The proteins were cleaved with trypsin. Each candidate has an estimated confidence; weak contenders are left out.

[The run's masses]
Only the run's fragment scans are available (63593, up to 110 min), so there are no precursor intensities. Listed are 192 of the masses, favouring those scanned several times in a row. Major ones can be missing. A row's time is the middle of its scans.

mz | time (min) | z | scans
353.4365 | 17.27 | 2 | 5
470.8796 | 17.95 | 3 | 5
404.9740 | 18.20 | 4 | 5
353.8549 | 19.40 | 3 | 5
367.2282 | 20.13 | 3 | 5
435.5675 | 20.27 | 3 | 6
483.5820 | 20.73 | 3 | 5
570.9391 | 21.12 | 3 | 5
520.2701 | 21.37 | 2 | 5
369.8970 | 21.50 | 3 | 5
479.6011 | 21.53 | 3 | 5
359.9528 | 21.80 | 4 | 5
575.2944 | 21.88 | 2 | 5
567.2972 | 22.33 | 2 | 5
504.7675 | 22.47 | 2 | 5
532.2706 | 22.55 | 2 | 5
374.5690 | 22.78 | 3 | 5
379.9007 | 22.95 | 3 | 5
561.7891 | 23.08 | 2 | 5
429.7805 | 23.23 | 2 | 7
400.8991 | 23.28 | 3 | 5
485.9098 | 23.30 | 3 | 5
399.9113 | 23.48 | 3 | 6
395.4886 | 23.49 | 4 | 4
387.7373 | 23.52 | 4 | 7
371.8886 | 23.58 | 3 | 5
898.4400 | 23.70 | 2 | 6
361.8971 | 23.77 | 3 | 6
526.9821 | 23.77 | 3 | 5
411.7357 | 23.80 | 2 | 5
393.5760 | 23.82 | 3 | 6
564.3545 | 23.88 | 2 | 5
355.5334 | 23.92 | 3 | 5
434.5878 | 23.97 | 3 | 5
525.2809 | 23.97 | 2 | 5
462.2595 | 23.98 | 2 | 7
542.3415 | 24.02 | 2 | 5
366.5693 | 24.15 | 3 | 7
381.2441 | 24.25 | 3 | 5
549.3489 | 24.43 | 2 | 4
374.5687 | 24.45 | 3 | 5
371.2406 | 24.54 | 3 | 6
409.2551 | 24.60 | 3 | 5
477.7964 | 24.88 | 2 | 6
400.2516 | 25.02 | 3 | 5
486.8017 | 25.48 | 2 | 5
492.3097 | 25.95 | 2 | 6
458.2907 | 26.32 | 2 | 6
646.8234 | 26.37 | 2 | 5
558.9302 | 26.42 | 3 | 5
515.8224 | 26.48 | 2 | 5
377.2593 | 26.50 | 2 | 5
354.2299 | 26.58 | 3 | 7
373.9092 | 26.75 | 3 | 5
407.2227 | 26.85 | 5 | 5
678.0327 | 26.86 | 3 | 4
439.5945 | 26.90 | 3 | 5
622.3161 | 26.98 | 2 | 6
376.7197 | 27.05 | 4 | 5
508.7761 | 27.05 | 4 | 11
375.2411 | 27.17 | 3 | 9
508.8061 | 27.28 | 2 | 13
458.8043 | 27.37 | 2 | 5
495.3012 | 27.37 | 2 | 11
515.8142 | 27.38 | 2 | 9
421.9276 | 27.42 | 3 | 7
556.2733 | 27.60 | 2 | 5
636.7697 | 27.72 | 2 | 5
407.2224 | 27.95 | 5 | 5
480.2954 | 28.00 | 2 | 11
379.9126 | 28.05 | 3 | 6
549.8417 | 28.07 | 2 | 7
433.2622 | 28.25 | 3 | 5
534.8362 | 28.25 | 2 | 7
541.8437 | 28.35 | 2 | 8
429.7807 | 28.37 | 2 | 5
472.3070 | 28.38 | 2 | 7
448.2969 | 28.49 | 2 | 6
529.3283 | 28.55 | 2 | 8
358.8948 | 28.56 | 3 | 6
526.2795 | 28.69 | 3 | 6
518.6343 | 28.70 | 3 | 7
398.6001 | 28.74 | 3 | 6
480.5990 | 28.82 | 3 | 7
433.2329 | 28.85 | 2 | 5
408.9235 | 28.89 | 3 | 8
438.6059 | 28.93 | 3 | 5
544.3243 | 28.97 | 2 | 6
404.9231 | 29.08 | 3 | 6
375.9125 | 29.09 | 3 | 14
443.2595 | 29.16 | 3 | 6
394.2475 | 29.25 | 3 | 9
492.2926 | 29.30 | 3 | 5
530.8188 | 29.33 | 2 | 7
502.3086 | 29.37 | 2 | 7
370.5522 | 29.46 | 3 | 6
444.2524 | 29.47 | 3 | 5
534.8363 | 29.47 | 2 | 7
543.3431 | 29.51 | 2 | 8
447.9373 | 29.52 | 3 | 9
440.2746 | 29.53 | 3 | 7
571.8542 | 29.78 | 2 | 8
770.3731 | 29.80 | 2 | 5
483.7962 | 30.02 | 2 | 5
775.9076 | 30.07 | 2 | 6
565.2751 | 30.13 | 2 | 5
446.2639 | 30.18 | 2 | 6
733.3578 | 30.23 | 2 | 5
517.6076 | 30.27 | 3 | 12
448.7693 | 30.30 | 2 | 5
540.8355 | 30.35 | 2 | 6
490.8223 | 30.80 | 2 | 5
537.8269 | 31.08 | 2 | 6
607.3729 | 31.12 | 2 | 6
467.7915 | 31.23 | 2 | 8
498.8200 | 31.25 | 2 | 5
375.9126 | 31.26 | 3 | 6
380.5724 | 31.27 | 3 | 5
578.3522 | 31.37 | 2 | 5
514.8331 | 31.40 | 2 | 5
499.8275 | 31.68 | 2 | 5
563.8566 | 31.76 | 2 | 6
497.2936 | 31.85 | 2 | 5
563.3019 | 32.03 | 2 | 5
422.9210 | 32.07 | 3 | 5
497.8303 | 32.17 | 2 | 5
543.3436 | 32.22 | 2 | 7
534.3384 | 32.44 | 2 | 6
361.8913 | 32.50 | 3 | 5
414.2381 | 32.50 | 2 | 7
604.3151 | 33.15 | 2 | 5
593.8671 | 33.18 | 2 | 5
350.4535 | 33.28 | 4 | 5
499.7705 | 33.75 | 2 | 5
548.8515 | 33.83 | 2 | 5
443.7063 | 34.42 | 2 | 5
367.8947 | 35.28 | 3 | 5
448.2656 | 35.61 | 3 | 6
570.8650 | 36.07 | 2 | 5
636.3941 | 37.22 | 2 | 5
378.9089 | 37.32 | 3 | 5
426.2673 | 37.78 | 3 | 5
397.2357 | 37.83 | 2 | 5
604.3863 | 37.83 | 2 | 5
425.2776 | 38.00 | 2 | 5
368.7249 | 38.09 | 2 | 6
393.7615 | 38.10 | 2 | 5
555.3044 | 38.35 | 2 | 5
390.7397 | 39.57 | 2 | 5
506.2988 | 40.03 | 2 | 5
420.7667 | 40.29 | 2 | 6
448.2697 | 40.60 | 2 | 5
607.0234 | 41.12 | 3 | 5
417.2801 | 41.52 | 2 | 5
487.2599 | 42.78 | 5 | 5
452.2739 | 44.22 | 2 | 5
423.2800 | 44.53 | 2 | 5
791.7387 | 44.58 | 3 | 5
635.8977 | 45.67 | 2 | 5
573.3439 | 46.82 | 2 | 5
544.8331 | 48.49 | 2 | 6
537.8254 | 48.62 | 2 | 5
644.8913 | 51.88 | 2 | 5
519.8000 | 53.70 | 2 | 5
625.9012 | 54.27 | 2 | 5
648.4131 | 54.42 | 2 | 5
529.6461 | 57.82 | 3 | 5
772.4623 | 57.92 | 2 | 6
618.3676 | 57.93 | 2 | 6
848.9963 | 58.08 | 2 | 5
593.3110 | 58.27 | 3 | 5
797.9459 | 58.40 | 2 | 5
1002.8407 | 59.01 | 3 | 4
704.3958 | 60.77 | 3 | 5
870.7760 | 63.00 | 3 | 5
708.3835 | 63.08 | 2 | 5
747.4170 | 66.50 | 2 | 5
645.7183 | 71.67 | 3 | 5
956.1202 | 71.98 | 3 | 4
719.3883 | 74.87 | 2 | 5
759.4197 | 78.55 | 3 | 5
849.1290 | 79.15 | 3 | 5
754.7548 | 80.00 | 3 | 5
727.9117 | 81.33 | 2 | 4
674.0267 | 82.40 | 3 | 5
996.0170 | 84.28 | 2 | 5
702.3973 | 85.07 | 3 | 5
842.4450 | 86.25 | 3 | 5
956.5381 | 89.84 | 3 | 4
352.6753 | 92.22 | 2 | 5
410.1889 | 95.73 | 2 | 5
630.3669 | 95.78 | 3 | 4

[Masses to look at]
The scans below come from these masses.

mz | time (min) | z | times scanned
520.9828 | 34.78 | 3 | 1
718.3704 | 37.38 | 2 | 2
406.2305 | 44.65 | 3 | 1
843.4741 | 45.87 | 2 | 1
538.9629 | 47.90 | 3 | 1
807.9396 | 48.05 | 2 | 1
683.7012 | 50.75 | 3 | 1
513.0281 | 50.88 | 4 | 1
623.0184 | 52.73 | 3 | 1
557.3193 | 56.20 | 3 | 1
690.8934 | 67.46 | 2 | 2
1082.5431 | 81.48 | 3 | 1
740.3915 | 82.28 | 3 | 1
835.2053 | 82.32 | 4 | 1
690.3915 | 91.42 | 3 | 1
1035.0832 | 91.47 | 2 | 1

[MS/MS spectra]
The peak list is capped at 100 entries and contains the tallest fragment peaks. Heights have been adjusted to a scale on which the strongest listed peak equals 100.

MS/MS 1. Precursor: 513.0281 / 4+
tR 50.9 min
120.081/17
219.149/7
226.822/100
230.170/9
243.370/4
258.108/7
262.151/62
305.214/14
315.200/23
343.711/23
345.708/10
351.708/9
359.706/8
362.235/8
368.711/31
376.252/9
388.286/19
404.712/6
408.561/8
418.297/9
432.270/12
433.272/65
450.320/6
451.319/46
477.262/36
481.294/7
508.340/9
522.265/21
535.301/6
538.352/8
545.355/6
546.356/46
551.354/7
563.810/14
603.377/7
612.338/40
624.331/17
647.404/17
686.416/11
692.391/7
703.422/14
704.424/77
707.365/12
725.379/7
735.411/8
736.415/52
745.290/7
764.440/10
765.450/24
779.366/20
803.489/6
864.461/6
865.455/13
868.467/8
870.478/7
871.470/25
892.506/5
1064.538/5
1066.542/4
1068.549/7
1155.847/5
Labelled peaks: y4 at 522.265, y6^2+ +K(+304.21)D at 535.301, y7^2+ +G at 563.810, y8^2+ +P at 612.338, y8^3+ at 408.561, b1 +(+304.21)-G at 362.235, b2 +D at 477.262, b3 +F at 624.331, b4 +T at 725.379, b4-H2O at 707.365, imm F at 120.081, cleaved tag at 305.214
Peptide matches: {"(+304.21)-GDFTTPGK(+304.21)DSPYR": "confident"}

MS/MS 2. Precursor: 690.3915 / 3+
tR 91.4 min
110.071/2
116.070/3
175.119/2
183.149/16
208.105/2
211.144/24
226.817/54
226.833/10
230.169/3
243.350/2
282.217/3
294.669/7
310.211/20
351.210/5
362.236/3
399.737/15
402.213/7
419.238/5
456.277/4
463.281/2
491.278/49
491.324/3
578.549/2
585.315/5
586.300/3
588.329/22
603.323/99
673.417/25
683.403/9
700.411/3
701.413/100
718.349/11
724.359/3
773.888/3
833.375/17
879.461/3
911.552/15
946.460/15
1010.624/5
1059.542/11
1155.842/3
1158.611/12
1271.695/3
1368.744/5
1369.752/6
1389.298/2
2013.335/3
Labelled peaks: y1 +R at 175.119, y3 +PF at 419.238, y5 +PS at 603.323, y6 +D at 718.349, y7 +D at 833.375, y8 +L at 946.460, y9 +L at 1059.542, y10 +V at 1158.611, y11 +L at 1271.695, y12 +P at 1368.744, b1 +(+304.21)-G at 362.236, b2 +E at 491.278, b3 +P at 588.329, b4 +I at 701.413, b6 +PL at 911.552, b7 +V at 1010.624, y3-NH3 at 402.213, y5-H2O at 585.315, y5-NH3 at 586.300, b4-H2O at 683.403, a2 at 463.281, a4 at 673.417, internal PI-CO at 183.149, internal PI at 211.144, internal PLV at 310.211, y12 M+1 at 1369.752
Peptide matches: {"(+304.21)-GEPIPLVLLDDPSPFR": "confident"}

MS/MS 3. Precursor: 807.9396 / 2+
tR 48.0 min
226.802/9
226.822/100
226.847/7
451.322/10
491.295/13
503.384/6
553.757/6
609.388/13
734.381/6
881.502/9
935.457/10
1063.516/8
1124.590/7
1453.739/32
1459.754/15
Labelled peaks: y1 +K(+304.21) at 451.322, y3 +GT at 609.388, y6 +SNA at 881.502, y8 +NE at 1124.590, b1 +(+304.21)-W at 491.295, b3 +NE at 734.381, b5 +SN at 935.457, b7 +AG at 1063.516
Peptide matches: {"(+304.21)-WNESNAGTK(+304.21)": "confident"}

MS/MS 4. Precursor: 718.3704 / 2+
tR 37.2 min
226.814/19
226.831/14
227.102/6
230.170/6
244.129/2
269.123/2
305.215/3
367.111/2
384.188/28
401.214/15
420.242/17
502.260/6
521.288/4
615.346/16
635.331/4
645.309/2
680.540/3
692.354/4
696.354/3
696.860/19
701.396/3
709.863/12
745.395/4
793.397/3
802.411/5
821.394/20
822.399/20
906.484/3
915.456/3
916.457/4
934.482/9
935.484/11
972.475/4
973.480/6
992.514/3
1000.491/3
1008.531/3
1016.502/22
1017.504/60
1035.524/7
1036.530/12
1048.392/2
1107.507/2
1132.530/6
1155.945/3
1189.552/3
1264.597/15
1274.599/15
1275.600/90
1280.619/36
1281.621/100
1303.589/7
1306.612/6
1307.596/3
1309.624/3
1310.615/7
Labelled peaks: y3 +PER at 401.214, y4 +T at 502.260, y5 +L at 615.346, y8 +NGE at 915.456, y9 +T at 1016.502, b1 +(+304.21)-D at 420.242, b2 +T at 521.288, b3 +N at 635.331, b4 +G at 692.354, b5 +E at 821.394, b6 +L at 934.482, b7 +T at 1035.524, y3-NH3 at 384.188, a5 at 793.397, a6 at 906.484, p-NH3^2+ at 709.863, cleaved tag at 305.215, b5 M+1 at 822.399, b6 M+1 at 935.484
Peptide matches: {"(+304.21)-DTNGELTPER": "confident"}

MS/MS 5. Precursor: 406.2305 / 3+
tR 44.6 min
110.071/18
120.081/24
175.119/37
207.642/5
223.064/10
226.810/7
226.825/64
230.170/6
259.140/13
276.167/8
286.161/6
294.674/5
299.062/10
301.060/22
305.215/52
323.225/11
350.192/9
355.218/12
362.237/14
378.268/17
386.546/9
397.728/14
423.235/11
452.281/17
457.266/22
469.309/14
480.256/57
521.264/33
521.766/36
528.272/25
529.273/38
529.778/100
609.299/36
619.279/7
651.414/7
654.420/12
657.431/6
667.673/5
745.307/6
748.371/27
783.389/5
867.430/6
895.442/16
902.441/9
Labelled peaks: y1 +R at 175.119, y2 +T at 276.167, y3 +F at 423.235, y4 +G at 480.256, y5 +E at 609.299, b1 +(+304.21)-F at 452.281, b4^2+ +REG at 397.728, y2-NH3 at 259.140, y6-NH3 at 748.371, imm F at 120.081, cleaved tag at 305.215
Peptide matches: {"(+304.21)-FREGFTR": "confident"}

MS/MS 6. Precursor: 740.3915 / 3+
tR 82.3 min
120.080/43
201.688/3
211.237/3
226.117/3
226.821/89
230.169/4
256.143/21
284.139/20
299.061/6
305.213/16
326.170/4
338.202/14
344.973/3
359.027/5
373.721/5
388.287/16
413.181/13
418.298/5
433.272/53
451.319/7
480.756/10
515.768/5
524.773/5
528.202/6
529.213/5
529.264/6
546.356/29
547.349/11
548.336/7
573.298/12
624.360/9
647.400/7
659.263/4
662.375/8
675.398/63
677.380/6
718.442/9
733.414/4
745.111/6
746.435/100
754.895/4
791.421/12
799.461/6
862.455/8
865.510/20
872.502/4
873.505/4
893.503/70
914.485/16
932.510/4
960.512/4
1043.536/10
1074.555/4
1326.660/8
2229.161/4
Labelled peaks: y4 at 799.461, y5 +D at 914.485, y6 +E at 1043.536, y8 +PW at 1326.660, b1 +(+304.21)-Q at 433.272, b2 +I at 546.356, b3 +E at 675.398, b4 +A at 746.435, b5 +F at 893.503, a3 at 647.400, a4 at 718.442, a5 at 865.510, internal PW-CO at 256.143, internal PW at 284.139, internal PWE at 413.181, internal K(+304.21)N at 547.349, internal DK(+304.21) at 548.336, internal DK(+304.21)N at 662.375, internal EDK(+304.21) at 677.380, internal DK(+304.21)NA at 733.414, internal EDK(+304.21)N at 791.421, internal PWEDK(+304.21) at 960.512, internal PWEDK(+304.21)N at 1074.555, imm F at 120.080, cleaved tag at 305.213
Peptide matches: {"(+304.21)-QIEAFPWEDK(+304.21)NAY": "confident"}

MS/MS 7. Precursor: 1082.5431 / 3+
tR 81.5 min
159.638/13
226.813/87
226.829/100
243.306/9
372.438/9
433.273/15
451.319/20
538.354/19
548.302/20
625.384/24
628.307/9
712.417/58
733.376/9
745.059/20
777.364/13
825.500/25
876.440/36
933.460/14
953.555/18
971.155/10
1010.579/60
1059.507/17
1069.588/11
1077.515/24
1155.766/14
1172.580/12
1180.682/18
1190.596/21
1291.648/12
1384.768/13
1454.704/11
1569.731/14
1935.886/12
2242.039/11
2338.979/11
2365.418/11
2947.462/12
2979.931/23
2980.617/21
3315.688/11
Labelled peaks: y1 +K(+304.21) at 451.319, y2 +S at 538.354, y3 +S at 625.384, y4 +S at 712.417, y5 +I at 825.500, y7 +GA at 953.555, y8 +G at 1010.579, y10 +GI at 1180.682, y12 +GF at 1384.768, b1 +(+304.21)-Q at 433.273, b2 +N(+0.98) at 548.302, b5 +GDG at 777.364, b6 +V at 876.440, b7 +G at 933.460, b9 +GS at 1077.515, b10 +I at 1190.596, b11 +T at 1291.648, b12 +Y at 1454.704, b13 +D at 1569.731, b9-H2O at 1059.507, b10-H2O at 1172.580
Peptide matches: {"(+304.21)-QN(+0.98)GDGVGGSITYDYEGFGIGGAISSSK(+304.21)": "confident"}

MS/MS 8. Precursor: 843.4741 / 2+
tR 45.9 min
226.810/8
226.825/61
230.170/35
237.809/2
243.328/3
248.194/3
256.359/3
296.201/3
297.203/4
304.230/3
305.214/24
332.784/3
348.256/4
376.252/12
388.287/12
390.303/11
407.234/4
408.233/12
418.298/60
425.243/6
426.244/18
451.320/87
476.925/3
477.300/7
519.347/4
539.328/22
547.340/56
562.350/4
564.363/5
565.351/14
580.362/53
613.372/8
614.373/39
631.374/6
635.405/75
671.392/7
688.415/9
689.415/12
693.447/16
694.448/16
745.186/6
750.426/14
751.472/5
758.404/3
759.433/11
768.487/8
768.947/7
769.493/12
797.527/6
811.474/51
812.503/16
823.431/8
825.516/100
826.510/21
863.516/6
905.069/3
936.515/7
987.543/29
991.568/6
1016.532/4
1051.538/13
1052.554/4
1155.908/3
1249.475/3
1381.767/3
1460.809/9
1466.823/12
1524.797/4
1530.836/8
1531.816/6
Labelled peaks: y1 +K(+304.21) at 451.320, y3 +PS at 635.405, y4 +D at 750.426, y5 +I at 863.516, y6 +Q at 991.568, b1 +(+304.21)-A at 376.252, b2 +T at 477.300, b5 +AM(+15.99)Q at 823.431, b6 +I at 936.515, b7 +D at 1051.538, b4-CH4SO at 631.374, b5-CH4SO at 759.433, b7-CH4SO at 987.543, a1 at 348.256, p-CH4SO^2+ at 811.474, cleaved tag at 305.214
Peptide matches: {"(+304.21)-ATAM(+15.99)QIDPSK(+304.21)": "confident"}

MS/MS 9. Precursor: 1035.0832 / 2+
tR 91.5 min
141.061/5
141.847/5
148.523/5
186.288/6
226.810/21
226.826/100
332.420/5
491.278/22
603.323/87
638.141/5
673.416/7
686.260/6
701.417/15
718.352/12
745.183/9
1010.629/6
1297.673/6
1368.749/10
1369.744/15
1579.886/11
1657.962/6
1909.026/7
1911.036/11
Same neutral mass as scan 2, at another charge and at about the same time. The peaks in common include that scan's b2, b4, b7, y5, y6 and y12.
Labelled peaks: y5 at 603.323, y6 +D at 718.352, y12 at 1368.749, b2 +(+304.21)-GE at 491.278, b4 +PI at 701.417, b7 +PLV at 1010.629, a4 at 673.416, y12 M+1 at 1369.744
Peptide matches: {"(+304.21)-GEPIPLVLLDDPSPFR": "fairly confident"}

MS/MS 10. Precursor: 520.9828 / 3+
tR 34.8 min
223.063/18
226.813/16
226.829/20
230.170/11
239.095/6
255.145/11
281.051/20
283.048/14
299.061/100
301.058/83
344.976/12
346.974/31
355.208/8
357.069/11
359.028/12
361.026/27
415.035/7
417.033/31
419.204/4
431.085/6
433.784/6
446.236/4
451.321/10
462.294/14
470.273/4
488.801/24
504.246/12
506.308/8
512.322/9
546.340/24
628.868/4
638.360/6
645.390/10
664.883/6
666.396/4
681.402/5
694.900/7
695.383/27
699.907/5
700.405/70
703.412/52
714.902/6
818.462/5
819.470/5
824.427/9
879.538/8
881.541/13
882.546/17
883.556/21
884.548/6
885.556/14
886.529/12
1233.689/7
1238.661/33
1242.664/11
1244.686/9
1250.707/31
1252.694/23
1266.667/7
Labelled peaks: y4 at 470.273, y6 +PA at 638.360, y7 +G at 695.383, y8 +E at 824.427, b2^2+ +(+304.21)-K(+304.21)E at 433.784, b3^2+ +G at 462.294, b5^2+ +PA at 546.340, b7^2+ +PT at 645.390, y2-NH3 at 255.145, y3-H2O at 355.208
Peptide matches: {"(+304.21)-K(+304.21)EGPAPTPR": "fairly confident"}

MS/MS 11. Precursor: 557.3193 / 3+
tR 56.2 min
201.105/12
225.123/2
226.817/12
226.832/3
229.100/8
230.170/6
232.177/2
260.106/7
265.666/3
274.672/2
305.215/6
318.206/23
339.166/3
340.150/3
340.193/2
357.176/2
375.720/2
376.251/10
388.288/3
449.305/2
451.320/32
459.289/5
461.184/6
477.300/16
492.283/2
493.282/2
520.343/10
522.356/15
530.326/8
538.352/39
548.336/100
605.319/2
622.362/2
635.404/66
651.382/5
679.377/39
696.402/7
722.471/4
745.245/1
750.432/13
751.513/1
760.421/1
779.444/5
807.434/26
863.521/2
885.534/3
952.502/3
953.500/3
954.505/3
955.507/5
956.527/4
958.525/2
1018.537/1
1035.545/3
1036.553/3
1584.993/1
Relative to scan 8, this peptide measures about 16.00 Da lighter. Recurring here: that scan's b1, b2, y1, y3, y4 and y5. Moved by the same mass: scan 8's b5 to 807.434, b7 to 1035.545.
Labelled peaks: y1 +K(+304.21) at 451.320, y2 +S at 538.352, y3 +P at 635.404, y3^2+ at 318.206, y4 +D at 750.432, y4^2+ at 375.720, y5 +I at 863.521, b1 +(+304.21)-A at 376.251, b2 +T at 477.300, b3 +A at 548.336, b4 +M at 679.377, b5 +Q at 807.434, b7 +ID at 1035.545, b2-H2O at 459.289, b3-H2O at 530.326, a2 at 449.305, a3 at 520.343, a4 at 651.382, a5 at 779.444, internal MQ at 260.106, internal QID at 357.176, cleaved tag at 305.215, b7 M+1 at 1036.553
Peptide matches: {"(+304.21)-ATAMQIDPSK(+304.21)": "confident"}

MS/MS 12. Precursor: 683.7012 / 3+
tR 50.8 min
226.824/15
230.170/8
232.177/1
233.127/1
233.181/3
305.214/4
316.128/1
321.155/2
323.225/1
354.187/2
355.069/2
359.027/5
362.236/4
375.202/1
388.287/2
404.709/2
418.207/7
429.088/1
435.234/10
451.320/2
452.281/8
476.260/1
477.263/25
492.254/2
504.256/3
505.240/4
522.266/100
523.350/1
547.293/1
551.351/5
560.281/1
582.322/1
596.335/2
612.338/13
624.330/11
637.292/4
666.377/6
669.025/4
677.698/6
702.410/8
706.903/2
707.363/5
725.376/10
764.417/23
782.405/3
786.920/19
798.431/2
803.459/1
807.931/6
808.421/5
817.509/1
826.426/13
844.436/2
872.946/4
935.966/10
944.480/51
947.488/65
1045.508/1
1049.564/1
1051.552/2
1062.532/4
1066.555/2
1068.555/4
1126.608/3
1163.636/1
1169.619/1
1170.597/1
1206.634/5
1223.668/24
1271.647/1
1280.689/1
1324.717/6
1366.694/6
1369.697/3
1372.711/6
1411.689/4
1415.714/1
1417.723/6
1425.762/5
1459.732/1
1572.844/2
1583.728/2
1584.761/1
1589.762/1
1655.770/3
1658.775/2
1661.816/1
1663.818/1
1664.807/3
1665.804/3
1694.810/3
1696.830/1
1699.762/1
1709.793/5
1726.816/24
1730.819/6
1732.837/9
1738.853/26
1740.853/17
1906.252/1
The same neutral mass as scan 1, at another charge and at about the same time. Shared peaks include that scan's b1, b2, b3, b4, y4 and y8^2+.
Labelled peaks: y3 +PYR at 435.234, y4 +S at 522.266, y5 +D at 637.292, y7 +GK(+304.21) at 1126.608, y8 +P at 1223.668, y8^2+ at 612.338, y9 +T at 1324.717, y10 +T at 1425.762, y11 +F at 1572.844, y11^2+ at 786.920, y12^2+ +D at 844.436, b1 +(+304.21)-G at 362.236, b2 +D at 477.263, b3 +F at 624.330, b4 +T at 725.376, b5 +T at 826.426, b8^2+ +PGK(+304.21) at 706.903, b9^2+ +D at 764.417, b10^2+ +S at 807.931, y2-NH3 at 321.155, y3-NH3 at 418.207, y4-H2O at 504.256, y4-NH3 at 505.240, y8-NH3 at 1206.634, b4-H2O at 707.363, b5-H2O at 808.421, a3 at 596.335, a5 at 798.431, p-H2O^3+ at 677.698, internal PGK(+304.21)D at 702.410, cleaved tag at 305.214
Peptide matches: {"(+304.21)-GDFTTPGK(+304.21)DSPYR": "confident"}

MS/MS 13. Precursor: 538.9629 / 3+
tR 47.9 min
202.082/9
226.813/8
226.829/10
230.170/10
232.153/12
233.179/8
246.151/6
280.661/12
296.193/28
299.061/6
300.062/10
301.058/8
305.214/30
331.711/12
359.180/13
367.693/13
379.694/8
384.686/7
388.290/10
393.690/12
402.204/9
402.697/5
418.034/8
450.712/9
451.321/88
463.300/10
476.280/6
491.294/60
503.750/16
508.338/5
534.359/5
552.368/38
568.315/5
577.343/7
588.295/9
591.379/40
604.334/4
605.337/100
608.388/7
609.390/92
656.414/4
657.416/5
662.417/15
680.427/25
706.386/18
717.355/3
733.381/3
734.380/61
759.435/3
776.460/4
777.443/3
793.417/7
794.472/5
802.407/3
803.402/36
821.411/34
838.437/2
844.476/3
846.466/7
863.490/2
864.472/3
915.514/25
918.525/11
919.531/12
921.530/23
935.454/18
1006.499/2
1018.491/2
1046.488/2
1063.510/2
The same neutral mass as scan 3, in a different charge state and at about the same time. The peaks in common include scan 3's b1, b3, b5, b7, y1 and y3.
Labelled peaks: y1 +K(+304.21) at 451.321, y2 +T at 552.368, y3 +G at 609.390, y4 +A at 680.427, y5 +N at 794.472, b1 +(+304.21)-W at 491.294, b2 +N at 605.337, b3 +E at 734.380, b4 +S at 821.411, b5 +N at 935.454, b6 +A at 1006.499, b7 +G at 1063.510, y2-H2O at 534.359, y3-H2O at 591.379, y3-H2O^2+ at 296.193, y4-H2O at 662.417, y4-H2O^2+ at 331.711, y5-H2O at 776.460, y5-NH3 at 777.443, y6-H2O at 863.490, y6-NH3 at 864.472, b3-NH3 at 717.355, b4-H2O at 803.402, b7-NH3 at 1046.488, a1 at 463.300, a2 at 577.343, a3 at 706.386, a4 at 793.417, internal SN at 202.082, cleaved tag at 305.214
Peptide matches: {"(+304.21)-WNESNAGTK(+304.21)": "confident"}

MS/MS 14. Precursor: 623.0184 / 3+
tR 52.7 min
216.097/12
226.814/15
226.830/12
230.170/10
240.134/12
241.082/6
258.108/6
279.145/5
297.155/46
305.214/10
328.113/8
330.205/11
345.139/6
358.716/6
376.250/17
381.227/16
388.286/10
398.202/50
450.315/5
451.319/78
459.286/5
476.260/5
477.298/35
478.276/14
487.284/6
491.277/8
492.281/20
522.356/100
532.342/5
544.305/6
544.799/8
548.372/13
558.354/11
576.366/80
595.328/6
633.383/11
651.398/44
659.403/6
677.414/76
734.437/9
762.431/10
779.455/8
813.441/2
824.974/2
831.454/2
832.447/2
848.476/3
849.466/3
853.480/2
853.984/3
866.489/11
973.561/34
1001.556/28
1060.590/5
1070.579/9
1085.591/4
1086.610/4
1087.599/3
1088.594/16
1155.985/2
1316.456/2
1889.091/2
Labelled peaks: no ion series assigned
Peptide matches: no peptide assigned

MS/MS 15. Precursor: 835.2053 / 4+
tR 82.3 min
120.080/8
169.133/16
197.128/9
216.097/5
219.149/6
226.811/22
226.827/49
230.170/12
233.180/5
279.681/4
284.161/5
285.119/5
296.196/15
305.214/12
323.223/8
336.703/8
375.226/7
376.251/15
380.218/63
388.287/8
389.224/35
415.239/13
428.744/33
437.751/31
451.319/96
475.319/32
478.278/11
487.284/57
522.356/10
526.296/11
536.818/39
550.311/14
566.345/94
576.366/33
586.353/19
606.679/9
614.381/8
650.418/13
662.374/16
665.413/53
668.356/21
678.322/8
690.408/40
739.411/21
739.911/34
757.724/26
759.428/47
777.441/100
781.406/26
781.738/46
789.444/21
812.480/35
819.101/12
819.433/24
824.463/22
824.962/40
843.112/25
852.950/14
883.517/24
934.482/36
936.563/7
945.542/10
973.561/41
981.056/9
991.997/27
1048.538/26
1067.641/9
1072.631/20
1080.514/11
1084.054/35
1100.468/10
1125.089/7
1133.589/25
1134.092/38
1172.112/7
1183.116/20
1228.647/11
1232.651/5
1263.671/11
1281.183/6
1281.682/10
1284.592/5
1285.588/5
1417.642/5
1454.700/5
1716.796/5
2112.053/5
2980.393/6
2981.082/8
Labelled peaks: y1 +K(+304.21) at 451.319, y2 +D at 566.345, y3 +V at 665.413, y4 +F at 812.480, y5 +A at 883.517, y7 +AL at 1067.641, y12^2+ at 852.950, y13^2+ +Y at 934.482, y14^2+ +D at 991.997, y15^2+ +L at 1048.538, y16^2+ +A at 1084.054, y17^2+ +V at 1133.589, y18^2+ +V at 1183.116, y19^2+ +V at 1232.651, y20^2+ +P at 1281.183, b1 +(+304.21)-A at 376.251, b2 +V at 475.319, b3 +T at 576.366, b4 +N at 690.408, b5 +S at 777.441, b7 +PV at 973.561, b8 +V at 1072.631, b18^3+ at 757.724, b19^3+ +A at 781.406, b20^3+ +L at 819.101, b21^2+ +A at 1263.671, b5-H2O at 759.428, internal PV-CO at 169.133, internal PV at 197.128, internal TN at 216.097, internal SPV at 284.161, internal PVV at 296.196, imm F at 120.080, cleaved tag at 305.214, b19^3+ M+1 at 781.738, b20^3+ M+1 at 819.433, y17^2+ M+1 at 1134.092, y20^2+ M+1 at 1281.682
Peptide matches: {"(+304.21)-AVTNSPVVVALDYHNRDDALAFVDK(+304.21)": "confident"}

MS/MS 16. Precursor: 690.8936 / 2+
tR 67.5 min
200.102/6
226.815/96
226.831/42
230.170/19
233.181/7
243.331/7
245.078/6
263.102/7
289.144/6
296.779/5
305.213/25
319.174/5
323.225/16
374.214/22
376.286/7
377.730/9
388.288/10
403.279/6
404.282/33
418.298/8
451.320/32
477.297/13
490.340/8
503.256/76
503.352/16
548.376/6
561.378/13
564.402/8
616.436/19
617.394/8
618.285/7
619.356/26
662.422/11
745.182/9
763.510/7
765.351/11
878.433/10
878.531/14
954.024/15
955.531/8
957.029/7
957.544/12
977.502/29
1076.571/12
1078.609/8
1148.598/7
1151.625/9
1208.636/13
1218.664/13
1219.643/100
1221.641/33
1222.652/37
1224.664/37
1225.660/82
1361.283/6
Labelled peaks: y3 +AQR at 374.214, y4 +E at 503.256, y5 +D at 618.285, y6 +F at 765.351, y7 +I at 878.433, y8 +V at 977.502, b1 +(+304.21)-V at 404.282, b2 +V at 503.352, b3 +I at 616.436, b4 +F at 763.510, b5 +D at 878.531, b7 +EA at 1078.609, a1 at 376.286, cleaved tag at 305.213
Peptide matches: {"(+304.21)-VVIFDEAQR": "confident"}

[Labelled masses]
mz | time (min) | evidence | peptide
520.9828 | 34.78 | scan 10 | (+304.21)-K(+304.21)EGPAPTPR
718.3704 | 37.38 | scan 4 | (+304.21)-DTNGELTPER
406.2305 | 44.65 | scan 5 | (+304.21)-FREGFTR
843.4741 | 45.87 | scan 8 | (+304.21)-ATAM(+15.99)QIDPSK(+304.21)
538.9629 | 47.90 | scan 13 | (+304.21)-WNESNAGTK(+304.21)
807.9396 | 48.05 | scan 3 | (+304.21)-WNESNAGTK(+304.21)
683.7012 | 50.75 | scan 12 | (+304.21)-GDFTTPGK(+304.21)DSPYR
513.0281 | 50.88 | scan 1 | (+304.21)-GDFTTPGK(+304.21)DSPYR
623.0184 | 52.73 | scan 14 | unknown
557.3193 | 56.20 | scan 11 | (+304.21)-ATAMQIDPSK(+304.21)
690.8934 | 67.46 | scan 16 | (+304.21)-VVIFDEAQR
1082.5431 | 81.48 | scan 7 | (+304.21)-QN(+0.98)GDGVGGSITYDYEGFGIGGAISSSK(+304.21)
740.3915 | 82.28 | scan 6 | (+304.21)-QIEAFPWEDK(+304.21)NAY
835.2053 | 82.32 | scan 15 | (+304.21)-AVTNSPVVVALDYHNRDDALAFVDK(+304.21)
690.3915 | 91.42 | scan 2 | (+304.21)-GEPIPLVLLDDPSPFR
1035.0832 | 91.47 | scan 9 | (+304.21)-GEPIPLVLLDDPSPFR